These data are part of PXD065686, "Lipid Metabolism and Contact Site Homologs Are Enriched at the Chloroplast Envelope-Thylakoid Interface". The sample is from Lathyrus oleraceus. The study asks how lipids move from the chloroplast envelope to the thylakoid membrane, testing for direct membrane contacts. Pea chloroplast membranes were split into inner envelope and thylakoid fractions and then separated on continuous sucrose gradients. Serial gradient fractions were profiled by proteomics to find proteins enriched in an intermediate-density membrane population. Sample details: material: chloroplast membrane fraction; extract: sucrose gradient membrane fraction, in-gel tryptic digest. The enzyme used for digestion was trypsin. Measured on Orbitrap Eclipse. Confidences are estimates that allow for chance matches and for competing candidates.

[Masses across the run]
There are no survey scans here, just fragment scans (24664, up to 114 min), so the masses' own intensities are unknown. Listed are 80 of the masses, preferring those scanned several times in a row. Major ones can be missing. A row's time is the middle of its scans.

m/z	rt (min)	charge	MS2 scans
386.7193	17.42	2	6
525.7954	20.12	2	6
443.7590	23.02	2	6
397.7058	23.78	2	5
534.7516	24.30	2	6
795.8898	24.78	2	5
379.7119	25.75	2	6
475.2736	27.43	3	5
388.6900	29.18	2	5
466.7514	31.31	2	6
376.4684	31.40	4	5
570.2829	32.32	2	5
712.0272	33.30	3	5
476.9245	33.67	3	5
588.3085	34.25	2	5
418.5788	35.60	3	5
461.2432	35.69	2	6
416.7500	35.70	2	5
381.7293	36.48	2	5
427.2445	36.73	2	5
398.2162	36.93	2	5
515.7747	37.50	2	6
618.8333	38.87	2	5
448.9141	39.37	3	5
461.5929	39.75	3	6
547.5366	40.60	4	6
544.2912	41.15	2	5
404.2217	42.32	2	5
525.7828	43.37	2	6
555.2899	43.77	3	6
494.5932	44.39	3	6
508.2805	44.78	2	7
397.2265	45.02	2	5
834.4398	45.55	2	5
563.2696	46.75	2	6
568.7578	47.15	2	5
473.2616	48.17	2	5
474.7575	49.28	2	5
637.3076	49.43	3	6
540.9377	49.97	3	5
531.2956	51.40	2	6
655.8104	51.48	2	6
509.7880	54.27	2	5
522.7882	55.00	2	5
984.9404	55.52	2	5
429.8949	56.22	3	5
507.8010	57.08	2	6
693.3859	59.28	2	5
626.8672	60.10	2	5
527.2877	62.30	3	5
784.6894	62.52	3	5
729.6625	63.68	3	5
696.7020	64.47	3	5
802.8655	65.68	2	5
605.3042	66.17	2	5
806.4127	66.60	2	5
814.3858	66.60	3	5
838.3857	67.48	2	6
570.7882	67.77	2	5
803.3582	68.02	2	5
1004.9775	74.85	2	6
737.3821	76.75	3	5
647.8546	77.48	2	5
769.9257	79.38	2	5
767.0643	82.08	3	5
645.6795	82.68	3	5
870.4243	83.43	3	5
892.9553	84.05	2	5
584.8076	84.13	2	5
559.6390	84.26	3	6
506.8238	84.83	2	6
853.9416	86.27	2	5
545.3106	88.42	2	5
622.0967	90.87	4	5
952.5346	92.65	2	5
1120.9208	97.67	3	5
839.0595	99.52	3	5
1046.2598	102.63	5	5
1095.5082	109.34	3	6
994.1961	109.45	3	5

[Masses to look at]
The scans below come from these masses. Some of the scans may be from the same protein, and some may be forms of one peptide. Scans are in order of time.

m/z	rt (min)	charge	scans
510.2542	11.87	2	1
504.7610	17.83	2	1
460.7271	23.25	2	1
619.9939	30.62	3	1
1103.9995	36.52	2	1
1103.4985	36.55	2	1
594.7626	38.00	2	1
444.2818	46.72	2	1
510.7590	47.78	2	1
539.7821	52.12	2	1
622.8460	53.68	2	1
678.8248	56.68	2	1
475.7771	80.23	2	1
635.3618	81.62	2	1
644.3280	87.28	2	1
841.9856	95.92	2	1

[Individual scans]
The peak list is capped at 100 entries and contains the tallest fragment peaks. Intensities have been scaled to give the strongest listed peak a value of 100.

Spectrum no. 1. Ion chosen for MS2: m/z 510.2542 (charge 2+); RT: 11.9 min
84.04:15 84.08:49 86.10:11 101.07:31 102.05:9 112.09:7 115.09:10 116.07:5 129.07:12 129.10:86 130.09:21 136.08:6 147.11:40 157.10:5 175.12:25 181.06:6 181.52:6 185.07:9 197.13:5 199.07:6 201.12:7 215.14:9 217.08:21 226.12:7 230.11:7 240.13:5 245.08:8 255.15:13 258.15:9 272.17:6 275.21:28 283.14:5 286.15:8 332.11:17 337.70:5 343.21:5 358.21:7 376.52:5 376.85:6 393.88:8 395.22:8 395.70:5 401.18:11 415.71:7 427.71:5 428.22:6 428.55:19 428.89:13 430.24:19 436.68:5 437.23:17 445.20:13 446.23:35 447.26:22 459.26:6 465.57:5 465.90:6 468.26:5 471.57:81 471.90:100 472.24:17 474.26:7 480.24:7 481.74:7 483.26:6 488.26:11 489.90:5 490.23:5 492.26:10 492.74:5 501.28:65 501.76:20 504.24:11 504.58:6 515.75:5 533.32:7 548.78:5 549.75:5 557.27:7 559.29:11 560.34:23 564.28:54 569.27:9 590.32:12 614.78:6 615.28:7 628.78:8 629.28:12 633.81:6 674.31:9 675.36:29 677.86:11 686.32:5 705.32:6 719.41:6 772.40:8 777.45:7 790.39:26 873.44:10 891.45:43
Putative peptide: GATDDIGDKK
Certainty: very strong, 99%
Alternatives: none in contention
Protein: Translocation and assembly module TamB C-terminal domain-containing protein (KIW84_060839, A0A9D4W2I9)
Peak labels: 84.08 immonium K-NH3, 86.10 immonium L/I, 101.07 a2+, 129.07 b2+, 129.10 y1-H2O+, 130.09 y1-NH3+, 147.11 y1+, 230.11 b3+, 275.21 y2+, 332.11 TDD internal, 395.70 y7++, 445.20 TDDI internal, 446.23 y8++, 447.26 y4+, 481.74 y9++, 560.34 y5+, 675.36 y6+, 790.39 y7+, 891.45 y8+

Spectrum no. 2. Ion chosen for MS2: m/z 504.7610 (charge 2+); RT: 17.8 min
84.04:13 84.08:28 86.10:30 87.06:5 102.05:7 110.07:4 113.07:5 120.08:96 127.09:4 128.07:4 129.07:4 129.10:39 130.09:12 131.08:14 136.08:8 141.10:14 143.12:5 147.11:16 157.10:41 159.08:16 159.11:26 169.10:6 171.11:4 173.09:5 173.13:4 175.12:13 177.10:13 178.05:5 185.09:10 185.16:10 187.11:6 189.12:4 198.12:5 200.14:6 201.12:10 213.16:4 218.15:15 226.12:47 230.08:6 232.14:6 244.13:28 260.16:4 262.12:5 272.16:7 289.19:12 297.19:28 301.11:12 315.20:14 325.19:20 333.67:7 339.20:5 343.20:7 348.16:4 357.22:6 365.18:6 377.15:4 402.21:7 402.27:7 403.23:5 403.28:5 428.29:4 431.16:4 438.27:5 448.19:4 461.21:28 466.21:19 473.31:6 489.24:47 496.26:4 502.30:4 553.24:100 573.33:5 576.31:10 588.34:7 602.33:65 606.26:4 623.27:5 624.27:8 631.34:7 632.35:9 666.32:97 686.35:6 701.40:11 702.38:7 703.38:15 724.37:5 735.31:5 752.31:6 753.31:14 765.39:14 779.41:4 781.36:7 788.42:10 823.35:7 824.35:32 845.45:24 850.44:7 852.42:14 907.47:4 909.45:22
Putative peptide: VGSVISSM[Oxidation]GR
Certainty: very strong, 99%
Alternatives: none in contention
Protein: Translocation and assembly module TamB C-terminal domain-containing protein (KIW84_060839, A0A9D4W2I9)
Peak labels: 86.10 immonium L/I, 129.10 a2+, 157.10 b2+, 175.12 y1+, 226.12 b3-H2O+, 232.14 y2+, 244.13 b3+, 315.20 a4+, 325.19 b4-H2O+, 333.67 y6++, 343.20 b4+, 357.22 GSVI internal, 402.21 y4-CH4SO+, 438.27 b5-H2O+, 466.21 y4+, 489.24 y5-CH4SO+, 553.24 y5+, 602.33 y6-CH4SO+, 666.32 y6+, 701.40 y7-CH4SO+, 765.39 y7+, 788.42 y8-CH4SO+, 845.45 y9-CH4SO+, 852.42 y8+, 909.45 y9+

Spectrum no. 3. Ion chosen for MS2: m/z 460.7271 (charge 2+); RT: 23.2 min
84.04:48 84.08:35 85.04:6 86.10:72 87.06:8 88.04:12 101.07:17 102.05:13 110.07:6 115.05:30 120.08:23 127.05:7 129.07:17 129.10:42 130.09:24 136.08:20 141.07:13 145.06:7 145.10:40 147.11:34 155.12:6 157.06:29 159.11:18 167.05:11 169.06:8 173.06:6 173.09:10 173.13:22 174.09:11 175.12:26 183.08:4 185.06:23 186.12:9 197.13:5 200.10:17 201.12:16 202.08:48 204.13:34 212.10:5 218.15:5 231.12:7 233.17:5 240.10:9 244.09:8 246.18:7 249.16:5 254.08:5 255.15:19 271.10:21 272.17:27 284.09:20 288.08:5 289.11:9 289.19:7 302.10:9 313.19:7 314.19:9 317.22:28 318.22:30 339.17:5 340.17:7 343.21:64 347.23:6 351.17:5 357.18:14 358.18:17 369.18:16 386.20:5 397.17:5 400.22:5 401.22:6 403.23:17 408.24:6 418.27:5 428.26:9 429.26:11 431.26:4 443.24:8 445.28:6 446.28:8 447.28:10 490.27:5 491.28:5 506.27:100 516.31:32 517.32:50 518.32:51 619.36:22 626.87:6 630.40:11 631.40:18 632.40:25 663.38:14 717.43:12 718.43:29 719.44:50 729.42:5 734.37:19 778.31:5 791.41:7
Putative peptide: EGDLYAPR
Certainty: very strong, 99%
Alternatives: none in contention
Protein: Translocation and assembly module TamB C-terminal domain-containing protein (KIW84_060839, A0A9D4W2I9)
Peak labels: 84.04 immonium E-H2O, 86.10 immonium L/I, 88.04 immonium D, 102.05 a1+, 136.08 immonium Y, 169.06 b2-H2O+, 175.12 y1+, 255.15 y2-NH3+, 272.17 y2+, 284.09 b3-H2O+, 302.10 b3+, 343.21 y3+, 397.17 b4-H2O+, 506.27 y4+, 619.36 y5+, 791.41 y7+
Likely also present: SNSLAQLGK, 2+, precursor 459.26. Ions: 147.11 y1+, 202.08 b2+, 204.13 y2+, 289.11 b3+, 317.22 y3+, 445.28 y4+, 516.31 y5+

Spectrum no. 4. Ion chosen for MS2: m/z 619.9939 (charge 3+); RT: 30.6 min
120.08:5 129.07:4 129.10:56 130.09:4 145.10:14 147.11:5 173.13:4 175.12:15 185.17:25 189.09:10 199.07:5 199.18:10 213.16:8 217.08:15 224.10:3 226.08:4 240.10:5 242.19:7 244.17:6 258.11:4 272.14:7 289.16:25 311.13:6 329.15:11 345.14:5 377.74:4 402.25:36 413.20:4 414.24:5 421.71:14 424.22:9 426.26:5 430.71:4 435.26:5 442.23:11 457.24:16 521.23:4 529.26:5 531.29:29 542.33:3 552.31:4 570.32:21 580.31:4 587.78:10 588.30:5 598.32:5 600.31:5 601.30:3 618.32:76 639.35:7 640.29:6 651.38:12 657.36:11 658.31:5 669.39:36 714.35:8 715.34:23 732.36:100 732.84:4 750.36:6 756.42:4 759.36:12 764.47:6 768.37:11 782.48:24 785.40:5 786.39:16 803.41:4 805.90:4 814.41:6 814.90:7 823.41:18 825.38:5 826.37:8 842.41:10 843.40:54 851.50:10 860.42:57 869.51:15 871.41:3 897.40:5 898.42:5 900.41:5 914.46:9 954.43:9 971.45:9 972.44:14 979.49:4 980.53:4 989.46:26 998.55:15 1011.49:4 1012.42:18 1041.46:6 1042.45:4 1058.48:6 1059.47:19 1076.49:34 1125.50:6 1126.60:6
Putative peptide: VLKPSGSISEQNSEINR
Certainty: very strong, 99%
Alternatives: none in contention
Protein: Translocation and assembly module TamB C-terminal domain-containing protein (KIW84_060839, A0A9D4W2I9)
Peak labels: 175.12 y1+, 185.17 a2+, 189.09 SE-CO internal, 199.07 SE-H2O internal, 213.16 b2+, 217.08 SE internal, 240.10 EQ-H2O internal, 242.19 LK internal, 258.11 EQ internal, 272.14 y2-NH3+, 289.16 y2+, 329.15 PSGS internal, 345.14 SEQ internal, 402.25 y3+, 421.71 y7-H2O++, 426.26 b9-H2O++, 430.71 y7++, 435.26 b9++, 442.23 PSGSI internal, 529.26 PSGSIS internal, 531.29 y4+, 600.31 y5-H2O+, 618.32 y5+, 651.38 b7-H2O+, 669.39 b7+, 714.35 y6-H2O+, 715.34 y6-NH3+, 732.36 y6+, 750.36 y14-H2O++, 759.36 y14++, 764.47 b8-H2O+, 782.48 b8+, 785.40 b15++, 814.41 y15-H2O++, 814.90 y15-NH3++, 823.41 y15++, 842.41 y7-H2O+, 843.40 y7-NH3+, 851.50 b9-H2O+, 860.42 y7+, 869.51 b9+, 971.45 y8-H2O+, 972.44 y8-NH3+, 989.46 y8+, 998.55 b10+, 1058.48 y9-H2O+, 1059.47 y9-NH3+, 1076.49 y9+

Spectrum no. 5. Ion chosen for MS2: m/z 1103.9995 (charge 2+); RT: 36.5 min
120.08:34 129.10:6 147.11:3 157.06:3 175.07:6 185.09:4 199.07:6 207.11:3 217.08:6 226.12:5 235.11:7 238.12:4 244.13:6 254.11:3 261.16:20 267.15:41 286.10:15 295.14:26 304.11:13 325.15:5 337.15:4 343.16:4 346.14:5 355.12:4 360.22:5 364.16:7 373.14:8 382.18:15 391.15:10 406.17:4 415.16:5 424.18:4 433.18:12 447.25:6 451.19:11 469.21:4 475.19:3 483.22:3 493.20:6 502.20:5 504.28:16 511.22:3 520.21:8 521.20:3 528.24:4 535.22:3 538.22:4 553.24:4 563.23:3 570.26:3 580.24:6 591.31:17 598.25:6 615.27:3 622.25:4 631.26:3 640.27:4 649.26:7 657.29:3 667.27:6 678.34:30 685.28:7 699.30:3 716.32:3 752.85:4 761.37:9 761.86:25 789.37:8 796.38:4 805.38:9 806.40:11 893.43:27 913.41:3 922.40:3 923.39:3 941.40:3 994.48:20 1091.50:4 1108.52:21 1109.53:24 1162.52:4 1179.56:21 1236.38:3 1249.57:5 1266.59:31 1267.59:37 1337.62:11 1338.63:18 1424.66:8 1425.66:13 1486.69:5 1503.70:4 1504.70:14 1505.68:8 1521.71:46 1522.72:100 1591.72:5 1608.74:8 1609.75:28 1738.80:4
Putative peptide: FFSSESPSASANTSQSSGSVNK picked at isotope +1
Certainty: very strong, 99%
Alternatives: none in contention
Protein: Translocation and assembly module TamB C-terminal domain-containing protein (KIW84_060839, A0A9D4W2I9)
Peak labels: 120.08 immonium F, 129.10 y1-H2O+, 147.11 y1+, 157.06 SS-H2O internal, 175.07 SS internal, 185.09 SP internal, 199.07 SE-H2O internal, 207.11 FS-CO internal, 217.08 SE internal, 235.11 FS internal, 244.13 y2-NH3+, 261.16 y2+, 267.15 a2+, 286.10 SSE-H2O internal, 295.14 b2+, 304.11 SSE internal, 343.16 SPSA internal, 360.22 y3+, 364.16 b3-H2O+, 382.18 b3+, 391.15 SSES internal, 447.25 y4+, 469.21 b4+, 504.28 y5+, 528.24 PSASAN internal, 580.24 b5-H2O+, 591.31 y6+, 598.25 b5+, 657.29 a6+, 667.27 b6-H2O+, 678.34 y7+, 685.28 b6+, 752.85 y16-NH3++, 761.37 y16++, 761.86 y16++ 13C, 789.37 y8-NH3+, 806.40 y8+, 893.43 y9+, 922.40 b9-H2O+, 994.48 y10+, 1091.50 y11-NH3+, 1108.52 y11+, 1109.53 y11+ 13C, 1162.52 y12-NH3+, 1179.56 y12+, 1249.57 y13-NH3+, 1266.59 y13+, 1267.59 y13+ 13C, 1337.62 y14+, 1338.63 y14+ 13C, 1424.66 y15+, 1425.66 y15+ 13C, 1503.70 y16-H2O+, 1504.70 y16-NH3+, 1521.71 y16+, 1522.72 y16+ 13C, 1591.72 y17-NH3+, 1608.74 y17+, 1609.75 y17+ 13C

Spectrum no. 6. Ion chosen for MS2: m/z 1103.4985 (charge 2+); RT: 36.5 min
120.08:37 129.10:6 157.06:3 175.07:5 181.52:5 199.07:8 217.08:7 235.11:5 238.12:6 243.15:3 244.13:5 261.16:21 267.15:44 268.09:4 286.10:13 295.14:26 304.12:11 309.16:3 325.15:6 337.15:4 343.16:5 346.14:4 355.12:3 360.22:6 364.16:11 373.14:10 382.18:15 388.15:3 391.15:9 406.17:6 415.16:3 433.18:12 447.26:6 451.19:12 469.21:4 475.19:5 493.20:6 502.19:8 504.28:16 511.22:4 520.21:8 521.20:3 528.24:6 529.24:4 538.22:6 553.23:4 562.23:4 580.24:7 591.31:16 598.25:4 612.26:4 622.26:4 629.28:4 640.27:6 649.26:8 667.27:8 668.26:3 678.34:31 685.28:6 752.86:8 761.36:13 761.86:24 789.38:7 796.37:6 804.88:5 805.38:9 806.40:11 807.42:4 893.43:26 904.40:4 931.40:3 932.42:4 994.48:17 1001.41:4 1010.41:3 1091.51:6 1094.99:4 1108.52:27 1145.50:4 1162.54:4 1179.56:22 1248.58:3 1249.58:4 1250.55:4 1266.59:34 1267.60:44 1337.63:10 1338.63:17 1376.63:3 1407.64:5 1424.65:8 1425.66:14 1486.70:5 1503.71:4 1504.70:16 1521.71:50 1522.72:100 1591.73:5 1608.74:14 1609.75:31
Putative peptide: FFSSESPSASANTSQSSGSVNK
Certainty: very strong, 99%
Alternatives: none in contention
Protein: Translocation and assembly module TamB C-terminal domain-containing protein (KIW84_060839, A0A9D4W2I9)
Peak labels: 120.08 immonium F, 129.10 y1-H2O+, 157.06 SS-H2O internal, 175.07 SS internal, 199.07 SE-H2O internal, 217.08 SE internal, 235.11 FS internal, 243.15 y2-H2O+, 244.13 y2-NH3+, 261.16 y2+, 267.15 a2+, 286.10 SSE-H2O internal, 295.14 b2+, 304.12 SSE internal, 343.16 SPSA internal, 360.22 y3+, 364.16 b3-H2O+, 382.18 b3+, 391.15 SSES internal, 447.26 y4+, 469.21 b4+, 504.28 y5+, 528.24 PSASAN internal, 580.24 b5-H2O+, 591.31 y6+, 598.25 b5+, 667.27 b6-H2O+, 678.34 y7+, 685.28 b6+, 761.36 y16++, 789.38 y8-NH3+, 804.88 y17++, 805.38 y17++ 13C, 806.40 y8+, 893.43 y9+, 904.40 y19-NH3++, 994.48 y10+, 1094.99 precursor-NH3++, 1108.52 y11+, 1162.54 y12-NH3+, 1179.56 y12+, 1248.58 y13-H2O+, 1249.58 y13-H2O+ 13C, 1266.59 y13+, 1267.60 y13+ 13C, 1337.63 y14+, 1407.64 y15-NH3+, 1424.65 y15+, 1503.71 y16-H2O+, 1521.71 y16+, 1591.73 y17-NH3+, 1608.74 y17+

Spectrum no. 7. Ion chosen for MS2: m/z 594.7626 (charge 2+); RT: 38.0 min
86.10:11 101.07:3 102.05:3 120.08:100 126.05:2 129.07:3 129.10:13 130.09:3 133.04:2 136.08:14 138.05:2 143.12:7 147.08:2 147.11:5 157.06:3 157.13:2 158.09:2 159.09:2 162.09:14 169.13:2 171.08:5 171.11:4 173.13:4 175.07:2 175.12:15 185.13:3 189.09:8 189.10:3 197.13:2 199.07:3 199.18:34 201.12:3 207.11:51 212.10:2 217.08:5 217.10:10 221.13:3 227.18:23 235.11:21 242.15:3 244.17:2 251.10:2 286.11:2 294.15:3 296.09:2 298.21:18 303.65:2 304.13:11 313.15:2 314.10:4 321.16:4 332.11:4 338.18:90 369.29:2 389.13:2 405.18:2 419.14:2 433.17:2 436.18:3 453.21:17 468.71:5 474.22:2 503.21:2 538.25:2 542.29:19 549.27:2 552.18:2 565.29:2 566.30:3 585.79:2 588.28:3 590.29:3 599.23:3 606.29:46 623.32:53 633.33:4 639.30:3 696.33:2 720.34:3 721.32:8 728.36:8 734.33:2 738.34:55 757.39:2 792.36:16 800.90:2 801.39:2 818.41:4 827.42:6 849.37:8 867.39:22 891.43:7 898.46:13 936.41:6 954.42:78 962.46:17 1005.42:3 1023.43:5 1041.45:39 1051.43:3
Putative peptide: FSSEDGIDYR
Certainty: very strong, 99%
Alternatives: none in contention
Protein: Translocation and assembly module TamB C-terminal domain-containing protein (KIW84_060839, A0A9D4W2I9)
Peak labels: 86.10 immonium L/I, 102.05 immonium E, 120.08 immonium F, 136.08 immonium Y, 143.12 GI-CO internal, 147.08 SS-CO internal, 157.06 SS-H2O internal, 158.09 y1-NH3+, 171.11 GI internal, 175.07 SS internal, 175.12 y1+, 207.11 a2+, 217.10 b2-H2O+, 235.11 b2+, 294.15 a3+, 303.65 y5-NH3++, 304.13 b3-H2O+, 314.10 SED-H2O internal, 321.16 y2-NH3+, 332.11 SED internal, 338.18 y2+, 389.13 SEDG internal, 419.14 SSED internal, 436.18 y3-NH3+, 453.21 y3+, 468.71 y8-H2O++, 549.27 y4-NH3+, 566.30 y4+, 606.29 y5-NH3+, 623.32 y5+, 720.34 y6-H2O+, 721.32 y6-NH3+, 738.34 y6+, 849.37 y7-H2O+, 867.39 y7+, 936.41 y8-H2O+, 954.42 y8+, 1023.43 y9-H2O+, 1041.45 y9+
Likely also present: LLAVADPSQM[Oxidation]K, 2+, precursor 594.82. Ions: 147.11 y1+, 227.18 b2+, 298.21 b3+, 792.36 y7+, 891.43 y8+, 962.46 y9+

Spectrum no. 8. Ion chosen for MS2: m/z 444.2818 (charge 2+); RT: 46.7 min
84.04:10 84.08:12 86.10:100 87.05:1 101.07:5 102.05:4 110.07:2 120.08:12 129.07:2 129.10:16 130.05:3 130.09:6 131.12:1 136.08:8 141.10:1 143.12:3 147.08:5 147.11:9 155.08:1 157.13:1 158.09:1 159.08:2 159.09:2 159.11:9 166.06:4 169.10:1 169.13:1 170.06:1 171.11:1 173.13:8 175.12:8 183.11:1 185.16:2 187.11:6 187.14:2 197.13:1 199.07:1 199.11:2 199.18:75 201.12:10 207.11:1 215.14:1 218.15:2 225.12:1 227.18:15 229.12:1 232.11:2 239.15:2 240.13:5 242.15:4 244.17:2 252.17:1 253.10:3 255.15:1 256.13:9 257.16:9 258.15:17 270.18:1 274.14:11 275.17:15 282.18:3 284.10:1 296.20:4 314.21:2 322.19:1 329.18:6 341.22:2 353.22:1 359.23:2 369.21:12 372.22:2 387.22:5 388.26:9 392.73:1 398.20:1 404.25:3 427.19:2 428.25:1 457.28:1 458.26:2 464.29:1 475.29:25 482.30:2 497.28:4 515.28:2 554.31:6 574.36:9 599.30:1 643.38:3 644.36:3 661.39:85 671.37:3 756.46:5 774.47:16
Putative peptide: LLSVSLQK
Certainty: very strong, 99%
Alternatives: none in contention
Protein: Translocation and assembly module TamB C-terminal domain-containing protein (KIW84_060839, A0A9D4W2I9)
Peak labels: 84.04 immonium Q-NH3, 84.08 immonium K-NH3, 86.10 immonium L/I, 101.07 immonium Q, 129.10 y1-H2O+, 130.09 y1-NH3+, 147.11 y1+, 159.11 SV-CO internal, 169.10 SV-H2O internal, 173.13 LS-CO internal, 183.11 LS-H2O internal, 187.11 SV internal, 199.18 a2+, 201.12 LS internal, 227.18 b2+, 242.15 LQ internal, 256.13 SVS-H2O internal, 257.16 y2-H2O+, 258.15 y2-NH3+, 274.14 SVS internal, 275.17 y2+, 296.20 b3-H2O+, 314.21 b3+, 322.19 y6-H2O++, 329.18 SLQ internal, 387.22 LSVS internal, 388.26 y3+, 428.25 VSLQ internal, 457.28 y4-H2O+, 458.26 y4-NH3+, 475.29 y4+, 482.30 b5-H2O+, 574.36 y5+, 643.38 y6-H2O+, 644.36 y6-NH3+, 661.39 y6+, 756.46 y7-H2O+, 774.47 y7+

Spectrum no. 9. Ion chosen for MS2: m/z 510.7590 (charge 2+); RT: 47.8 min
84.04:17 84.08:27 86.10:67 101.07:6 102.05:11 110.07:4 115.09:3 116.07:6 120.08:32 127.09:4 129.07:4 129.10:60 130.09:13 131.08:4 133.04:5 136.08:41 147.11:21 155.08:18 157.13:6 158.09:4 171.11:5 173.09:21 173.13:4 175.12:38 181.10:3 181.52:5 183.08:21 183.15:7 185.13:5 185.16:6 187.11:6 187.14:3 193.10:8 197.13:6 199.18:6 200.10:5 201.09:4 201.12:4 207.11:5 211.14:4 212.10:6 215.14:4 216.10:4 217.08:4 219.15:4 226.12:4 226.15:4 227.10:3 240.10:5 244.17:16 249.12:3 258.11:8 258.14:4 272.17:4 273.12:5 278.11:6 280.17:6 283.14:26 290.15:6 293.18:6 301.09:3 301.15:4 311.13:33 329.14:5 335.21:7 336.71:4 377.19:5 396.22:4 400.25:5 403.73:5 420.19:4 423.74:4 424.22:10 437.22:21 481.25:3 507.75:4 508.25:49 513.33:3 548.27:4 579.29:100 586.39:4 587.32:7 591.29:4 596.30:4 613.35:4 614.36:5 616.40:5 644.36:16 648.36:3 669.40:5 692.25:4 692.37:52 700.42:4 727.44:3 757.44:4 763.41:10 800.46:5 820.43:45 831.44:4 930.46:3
Putative peptide: EAGALAAFDR
Certainty: very strong, 99%
Alternatives: none in contention
Protein: Translocation and assembly module TamB C-terminal domain-containing protein (KIW84_060839, A0A9D4W2I9)
Peak labels: 84.04 immonium E-H2O, 86.10 immonium L/I, 101.07 AG-CO internal, 102.05 a1+, 120.08 immonium F, 129.07 AG internal, 157.13 AL-CO internal, 158.09 y1-NH3+, 173.09 a2+, 175.12 y1+, 183.08 b2-H2O+, 185.13 AL internal, 200.10 AGA internal, 201.09 b2+, 240.10 b3-H2O+, 258.11 b3+, 273.12 y2-NH3+, 290.15 y2+, 301.15 a4+, 311.13 b4-H2O+, 329.14 b4+, 420.19 y3-NH3+, 424.22 b5-H2O+, 437.22 y3+, 508.25 y4+, 579.29 y5+, 692.37 y6+, 763.41 y7+, 820.43 y8+

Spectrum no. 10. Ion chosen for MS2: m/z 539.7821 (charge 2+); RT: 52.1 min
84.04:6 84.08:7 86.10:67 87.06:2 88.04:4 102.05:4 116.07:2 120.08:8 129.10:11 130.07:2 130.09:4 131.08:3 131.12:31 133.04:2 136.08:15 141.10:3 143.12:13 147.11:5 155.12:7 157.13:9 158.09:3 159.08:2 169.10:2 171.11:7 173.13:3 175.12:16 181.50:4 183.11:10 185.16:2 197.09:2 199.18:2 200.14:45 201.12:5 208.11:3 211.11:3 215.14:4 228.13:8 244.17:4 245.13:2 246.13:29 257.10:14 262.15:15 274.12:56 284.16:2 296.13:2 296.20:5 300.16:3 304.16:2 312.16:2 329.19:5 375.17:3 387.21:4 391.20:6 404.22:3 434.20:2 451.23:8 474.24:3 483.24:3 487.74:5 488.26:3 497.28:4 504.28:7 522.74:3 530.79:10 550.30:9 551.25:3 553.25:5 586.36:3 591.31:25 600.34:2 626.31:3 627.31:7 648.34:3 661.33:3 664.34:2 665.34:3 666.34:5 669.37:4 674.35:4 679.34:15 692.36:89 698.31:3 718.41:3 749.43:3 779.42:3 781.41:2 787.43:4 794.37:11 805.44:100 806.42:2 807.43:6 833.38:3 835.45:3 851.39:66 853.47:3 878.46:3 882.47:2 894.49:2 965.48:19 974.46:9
Putative peptide: LC[Carbamidomethyl]ITSLESR
Certainty: very strong, 99%
Alternatives: none in contention
Protein: Translocation and assembly module TamB C-terminal domain-containing protein (KIW84_060839, A0A9D4W2I9)
Peak labels: 84.04 immonium E-H2O, 86.10 immonium L/I, 102.05 immonium E, 133.04 immonium C(cam), 158.09 y1-NH3+, 173.13 SL-CO internal, 175.12 y1+, 183.11 SL-H2O internal, 201.12 SL internal, 215.14 IT internal, 245.13 y2-NH3+, 246.13 a2+, 262.15 y2+, 274.12 b2+, 375.17 C[Carbamidomethyl]IT internal, 387.21 b3+, 391.20 y3+, 474.24 y8-H2O++, 483.24 y8++, 488.26 b4+, 504.28 y4+, 591.31 y5+, 674.35 y6-H2O+, 692.36 y6+, 787.43 y7-H2O+, 805.44 y7+, 965.48 y8+
Likely also present: NLGDEVFER, 2+, precursor 539.76. Ions: 228.13 b2+, 304.16 y2+, 451.23 y3+, 550.30 y4+, 679.34 y5+, 794.37 y6+, 851.39 y7+

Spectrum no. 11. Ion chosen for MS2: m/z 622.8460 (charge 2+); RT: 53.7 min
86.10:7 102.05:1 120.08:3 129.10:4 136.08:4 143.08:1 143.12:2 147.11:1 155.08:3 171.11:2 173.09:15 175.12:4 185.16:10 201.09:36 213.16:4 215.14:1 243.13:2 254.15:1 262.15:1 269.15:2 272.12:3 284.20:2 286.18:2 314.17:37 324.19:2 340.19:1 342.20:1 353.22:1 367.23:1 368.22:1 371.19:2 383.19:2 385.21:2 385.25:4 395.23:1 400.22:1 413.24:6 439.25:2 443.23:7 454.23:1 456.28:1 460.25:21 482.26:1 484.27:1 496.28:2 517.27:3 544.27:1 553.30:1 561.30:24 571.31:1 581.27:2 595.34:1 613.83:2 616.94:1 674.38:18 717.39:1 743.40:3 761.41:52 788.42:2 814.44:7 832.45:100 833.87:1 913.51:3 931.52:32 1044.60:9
Putative peptide: AELVASLTPTSR
Certainty: very strong, 99%
Alternatives: none in contention
Protein: Translocation and assembly module TamB C-terminal domain-containing protein (KIW84_060839, A0A9D4W2I9)
Peak labels: 86.10 immonium L/I, 102.05 immonium E, 143.12 VA-CO internal, 171.11 VA internal, 173.09 a2+, 175.12 y1+, 185.16 LV-CO internal, 201.09 b2+, 213.16 LV internal, 215.14 LT internal, 243.13 EL internal, 262.15 y2+, 284.20 LVA internal, 286.18 a3+, 314.17 b3+, 324.19 ELV-H2O internal, 342.20 ELV internal, 385.25 a4+, 395.23 b4-H2O+, 413.24 b4+, 443.23 y4-NH3+, 456.28 a5+, 460.25 y4+, 484.27 b5+, 544.27 y5-NH3+, 553.30 b6-H2O+, 561.30 y5+, 571.31 b6+, 674.38 y6+, 743.40 y7-H2O+, 761.41 y7+, 814.44 y8-H2O+, 832.45 y8+, 913.51 y9-H2O+, 931.52 y9+, 1044.60 y10+

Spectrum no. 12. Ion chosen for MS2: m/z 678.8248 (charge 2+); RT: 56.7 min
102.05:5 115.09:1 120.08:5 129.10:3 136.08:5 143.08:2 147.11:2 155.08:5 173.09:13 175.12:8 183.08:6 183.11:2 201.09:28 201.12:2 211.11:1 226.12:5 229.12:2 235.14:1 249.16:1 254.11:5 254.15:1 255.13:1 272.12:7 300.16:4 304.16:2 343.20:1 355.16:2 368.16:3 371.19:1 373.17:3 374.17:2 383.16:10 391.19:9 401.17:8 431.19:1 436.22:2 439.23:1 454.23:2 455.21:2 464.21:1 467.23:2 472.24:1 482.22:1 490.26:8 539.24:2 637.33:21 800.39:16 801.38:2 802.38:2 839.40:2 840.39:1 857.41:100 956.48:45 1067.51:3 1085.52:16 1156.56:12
Putative peptide: EAAEVGYFVSER
Certainty: very strong, 99%
Alternatives: none in contention
Protein: Translocation and assembly module TamB C-terminal domain-containing protein (KIW84_060839, A0A9D4W2I9)
Peak labels: 102.05 a1+, 115.09 AA-CO internal, 120.08 immonium F, 136.08 immonium Y, 143.08 AA internal, 173.09 a2+, 175.12 y1+, 183.08 b2-H2O+, 201.09 b2+, 201.12 EV-CO internal, 211.11 EV-H2O internal, 229.12 EV internal, 254.11 b3-H2O+, 272.12 b3+, 300.16 AEV internal, 304.16 y2+, 368.16 GYF internal, 371.19 AAEV internal, 373.17 a4+, 374.17 y3-NH3+, 383.16 b4-H2O+, 391.19 y3+, 401.17 b4+, 467.23 VGYF internal, 482.22 b5-H2O+, 490.26 y4+, 539.24 b6-H2O+, 637.33 y5+, 800.39 y6+, 839.40 y7-H2O+, 840.39 y7-NH3+, 857.41 y7+, 956.48 y8+, 1067.51 y9-H2O+, 1085.52 y9+, 1156.56 y10+

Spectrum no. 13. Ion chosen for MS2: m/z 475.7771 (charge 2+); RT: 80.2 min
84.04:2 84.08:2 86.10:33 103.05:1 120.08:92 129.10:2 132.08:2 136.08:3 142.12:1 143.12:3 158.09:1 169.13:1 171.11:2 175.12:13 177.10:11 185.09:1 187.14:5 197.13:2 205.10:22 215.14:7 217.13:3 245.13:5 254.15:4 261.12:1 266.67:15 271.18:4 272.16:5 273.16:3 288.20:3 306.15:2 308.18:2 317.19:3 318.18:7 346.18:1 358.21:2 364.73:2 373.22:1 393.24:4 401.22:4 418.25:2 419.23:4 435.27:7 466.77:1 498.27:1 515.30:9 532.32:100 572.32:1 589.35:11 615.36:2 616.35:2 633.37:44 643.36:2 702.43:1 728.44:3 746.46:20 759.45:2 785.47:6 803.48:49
Putative peptide: FGLTPFIR
Certainty: very strong, 99%
Alternatives: none in contention
Protein: Translocation and assembly module TamB C-terminal domain-containing protein (KIW84_060839, A0A9D4W2I9)
Peak labels: 86.10 immonium L/I, 120.08 immonium F, 143.12 GL-CO internal, 158.09 y1-NH3+, 171.11 GL internal, 175.12 y1+, 177.10 a2+, 187.14 LT-CO internal, 197.13 LT-H2O internal, 205.10 b2+, 215.14 LT internal, 217.13 PF-CO internal, 245.13 PF internal, 254.15 GLT-H2O internal, 266.67 y4++, 271.18 y2-NH3+, 272.16 GLT internal, 288.20 y2+, 308.18 y5-H2O++, 317.19 y5++, 318.18 b3+, 346.18 TPF internal, 358.21 PFI internal, 364.73 y6-H2O++, 393.24 y7-H2O++, 401.22 b4-H2O+, 418.25 y3-NH3+, 419.23 b4+, 435.27 y3+, 466.77 precursor-H2O++, 498.27 b5-H2O+, 515.30 y4-NH3+, 532.32 y4+, 615.36 y5-H2O+, 616.35 y5-NH3+, 633.37 y5+, 728.44 y6-H2O+, 746.46 y6+, 785.47 y7-H2O+, 803.48 y7+

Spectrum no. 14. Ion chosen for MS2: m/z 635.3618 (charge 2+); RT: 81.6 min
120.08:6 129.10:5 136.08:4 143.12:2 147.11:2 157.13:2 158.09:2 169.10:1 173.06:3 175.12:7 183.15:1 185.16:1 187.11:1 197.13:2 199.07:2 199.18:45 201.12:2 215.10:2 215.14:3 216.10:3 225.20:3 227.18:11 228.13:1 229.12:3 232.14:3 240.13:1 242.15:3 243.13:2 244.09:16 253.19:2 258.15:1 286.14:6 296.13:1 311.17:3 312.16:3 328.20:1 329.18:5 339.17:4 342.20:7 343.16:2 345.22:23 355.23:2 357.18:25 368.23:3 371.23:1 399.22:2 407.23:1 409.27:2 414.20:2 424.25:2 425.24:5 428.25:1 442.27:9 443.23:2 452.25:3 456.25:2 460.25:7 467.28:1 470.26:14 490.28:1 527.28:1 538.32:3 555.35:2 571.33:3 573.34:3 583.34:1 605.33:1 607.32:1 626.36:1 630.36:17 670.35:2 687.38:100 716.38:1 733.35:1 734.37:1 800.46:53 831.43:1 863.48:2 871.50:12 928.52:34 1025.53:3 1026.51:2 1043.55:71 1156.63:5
Putative peptide: LLDGAIGGIDLGR
Certainty: very strong, 99%
Alternatives: none in contention
Protein: Translocation and assembly module TamB C-terminal domain-containing protein (KIW84_060839, A0A9D4W2I9)
Peak labels: 158.09 y1-NH3+, 173.06 DG internal, 175.12 y1+, 199.18 a2+, 201.12 LD-CO internal, 227.18 b2+, 228.13 IGG internal, 229.12 LD internal, 232.14 y2+, 242.15 GAI internal, 244.09 DGA internal, 286.14 LDG internal, 328.20 y3-NH3+, 342.20 b3+, 343.16 GGID internal, 345.22 y3+, 357.18 LDGA internal, 371.23 a4+, 399.22 b4+, 442.27 a5+, 443.23 y4-NH3+, 452.25 b5-H2O+, 456.25 y10-NH3++, 460.25 y4+, 470.26 b5+, 555.35 a6+, 573.34 y5+, 583.34 b6+, 626.36 precursor-H2O++, 630.36 y6+, 670.35 y7-NH3+, 687.38 y7+, 800.46 y8+, 871.50 y9+, 928.52 y10+, 1025.53 y11-H2O+, 1043.55 y11+, 1156.63 y12+

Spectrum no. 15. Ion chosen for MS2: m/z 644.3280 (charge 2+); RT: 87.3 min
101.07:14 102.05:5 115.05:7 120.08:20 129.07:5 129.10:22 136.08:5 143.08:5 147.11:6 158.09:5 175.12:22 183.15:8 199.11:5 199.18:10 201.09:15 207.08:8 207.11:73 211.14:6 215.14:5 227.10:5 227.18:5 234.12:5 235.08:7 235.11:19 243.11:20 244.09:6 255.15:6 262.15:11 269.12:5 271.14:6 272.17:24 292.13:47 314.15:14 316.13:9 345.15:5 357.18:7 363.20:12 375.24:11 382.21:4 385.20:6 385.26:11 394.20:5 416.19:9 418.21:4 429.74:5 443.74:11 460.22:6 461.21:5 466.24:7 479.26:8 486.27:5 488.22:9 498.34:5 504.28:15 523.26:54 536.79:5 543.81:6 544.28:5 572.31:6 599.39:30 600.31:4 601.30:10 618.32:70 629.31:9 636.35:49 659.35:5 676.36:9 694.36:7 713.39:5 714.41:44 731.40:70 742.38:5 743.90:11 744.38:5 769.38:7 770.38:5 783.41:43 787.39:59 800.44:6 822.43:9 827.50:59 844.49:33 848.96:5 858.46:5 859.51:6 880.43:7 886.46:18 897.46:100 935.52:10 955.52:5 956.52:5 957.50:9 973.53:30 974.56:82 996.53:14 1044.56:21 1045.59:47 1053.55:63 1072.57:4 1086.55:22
Putative peptide: SFGVNFLGSGFR
Certainty: very strong, 99%
Alternatives: none in contention
Protein: Translocation and assembly module TamB C-terminal domain-containing protein (KIW84_060839, A0A9D4W2I9)
Peak labels: 120.08 immonium F, 158.09 y1-NH3+, 175.12 y1+, 207.11 a2+, 235.11 b2+, 271.14 GVN internal, 292.13 b3+, 418.21 FGVN internal, 466.24 y4+, 488.22 b5-NH3+, 523.26 y5+, 636.35 y6+, 783.41 y7+, 880.43 y8-NH3+, 897.46 y8+, 996.53 y9+, 1053.55 y10+
Likely also present: ASGLKDSQVAEILNEISR, 3+, precursor 644.01. Ions: 262.15 y2+, 375.24 y3+, 504.28 y4+, 572.31 b6+, 618.32 y5+, 731.40 y6+, 787.39 b8+, 844.49 y7+, 886.46 b9+, 957.50 b10+, 973.53 y8+, 1044.56 y9+, 1086.55 b11+

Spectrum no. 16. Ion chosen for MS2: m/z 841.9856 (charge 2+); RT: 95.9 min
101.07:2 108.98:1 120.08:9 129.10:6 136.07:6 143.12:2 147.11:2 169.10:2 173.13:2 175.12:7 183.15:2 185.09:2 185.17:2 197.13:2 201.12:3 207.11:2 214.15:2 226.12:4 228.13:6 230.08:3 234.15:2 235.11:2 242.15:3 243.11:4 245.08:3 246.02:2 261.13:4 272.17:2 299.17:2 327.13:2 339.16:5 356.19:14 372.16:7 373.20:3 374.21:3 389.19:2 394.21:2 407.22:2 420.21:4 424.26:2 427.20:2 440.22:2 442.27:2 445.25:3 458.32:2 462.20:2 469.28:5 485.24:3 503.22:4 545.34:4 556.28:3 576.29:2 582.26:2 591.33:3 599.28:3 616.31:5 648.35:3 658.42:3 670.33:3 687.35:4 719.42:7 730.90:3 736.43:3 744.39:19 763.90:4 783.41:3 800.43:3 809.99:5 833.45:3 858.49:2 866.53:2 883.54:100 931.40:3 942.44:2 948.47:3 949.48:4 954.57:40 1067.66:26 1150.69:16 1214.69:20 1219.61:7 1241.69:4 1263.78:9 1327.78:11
Putative peptide: LNQLM[Oxidation]LAPQLSGLLR
Certainty: very strong, 99%
Alternatives: none in contention
Protein: Translocation and assembly module TamB C-terminal domain-containing protein (KIW84_060839, A0A9D4W2I9)
Peak labels: 101.07 immonium Q, 169.10 AP internal, 173.13 LS-CO internal, 175.12 y1+, 201.12 LS internal, 214.15 QL-CO internal, 226.12 PQ internal, 228.13 b2+, 242.15 QL internal, 243.11 NQ internal, 261.13 LM[Oxidation] internal, 339.16 b3-NH3+, 356.19 b3+, 374.21 LM[Oxidation]L internal, 389.19 QLM[Oxidation] internal, 442.27 y8++, 445.25 LM[Oxidation]LA internal, 469.28 b4+, 503.22 NQLM[Oxidation] internal, 545.34 y5+, 599.28 b5-NH3+, 616.31 b5+, 658.42 y6+, 719.42 y13-H2O++, 736.43 b7-CH4SO+, 783.41 b7-NH3+, 800.43 b7+, 809.99 precursor-CH4SO++, 883.54 y8+, 954.57 y9+, 1067.66 y10+, 1150.69 y11-CH4SO+, 1214.69 y11+, 1263.78 y12-CH4SO+, 1327.78 y12+

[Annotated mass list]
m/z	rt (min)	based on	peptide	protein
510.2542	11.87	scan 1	GATDDIGDKK	Translocation and assembly module TamB C-terminal domain-containing protein (A0A9D4W2I9)
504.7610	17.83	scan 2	VGSVISSM[Oxidation]GR	Translocation and assembly module TamB C-terminal domain-containing protein (A0A9D4W2I9)
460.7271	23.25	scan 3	EGDLYAPR	Translocation and assembly module TamB C-terminal domain-containing protein (A0A9D4W2I9)
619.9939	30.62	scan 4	VLKPSGSISEQNSEINR	Translocation and assembly module TamB C-terminal domain-containing protein (A0A9D4W2I9)
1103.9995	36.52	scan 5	FFSSESPSASANTSQSSGSVNK picked at isotope +1	Translocation and assembly module TamB C-terminal domain-containing protein (A0A9D4W2I9)
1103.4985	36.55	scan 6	FFSSESPSASANTSQSSGSVNK	Translocation and assembly module TamB C-terminal domain-containing protein (A0A9D4W2I9)
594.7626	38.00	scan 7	FSSEDGIDYR	Translocation and assembly module TamB C-terminal domain-containing protein (A0A9D4W2I9)
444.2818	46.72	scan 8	LLSVSLQK	Translocation and assembly module TamB C-terminal domain-containing protein (A0A9D4W2I9)
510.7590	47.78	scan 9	EAGALAAFDR	Translocation and assembly module TamB C-terminal domain-containing protein (A0A9D4W2I9)
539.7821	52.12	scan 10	LC[Carbamidomethyl]ITSLESR	Translocation and assembly module TamB C-terminal domain-containing protein (A0A9D4W2I9)
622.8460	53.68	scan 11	AELVASLTPTSR	Translocation and assembly module TamB C-terminal domain-containing protein (A0A9D4W2I9)
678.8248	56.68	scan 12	EAAEVGYFVSER	Translocation and assembly module TamB C-terminal domain-containing protein (A0A9D4W2I9)
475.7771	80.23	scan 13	FGLTPFIR	Translocation and assembly module TamB C-terminal domain-containing protein (A0A9D4W2I9)
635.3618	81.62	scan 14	LLDGAIGGIDLGR	Translocation and assembly module TamB C-terminal domain-containing protein (A0A9D4W2I9)
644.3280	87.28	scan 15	SFGVNFLGSGFR	Translocation and assembly module TamB C-terminal domain-containing protein (A0A9D4W2I9)
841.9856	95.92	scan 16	LNQLM[Oxidation]LAPQLSGLLR	Translocation and assembly module TamB C-terminal domain-containing protein (A0A9D4W2I9)

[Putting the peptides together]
- Scans 1, 2, 3, 4, 5, 6, 7, 8, 9, 10, 11, 12, 13, 14, 15 and 16: 15 peptides of Translocation and assembly module TamB C-terminal domain-containing protein (KIW84_060839, A0A9D4W2I9). These scans cover residues 237-246, 271-282, 336-347, 561-568, 885-894, 1048-1055, 1104-1120, 1145-1159, 1198-1205, 1332-1341, 1561-1585, 1641-1650, 1758-1766 and 1876-1897 of its 2178 residues.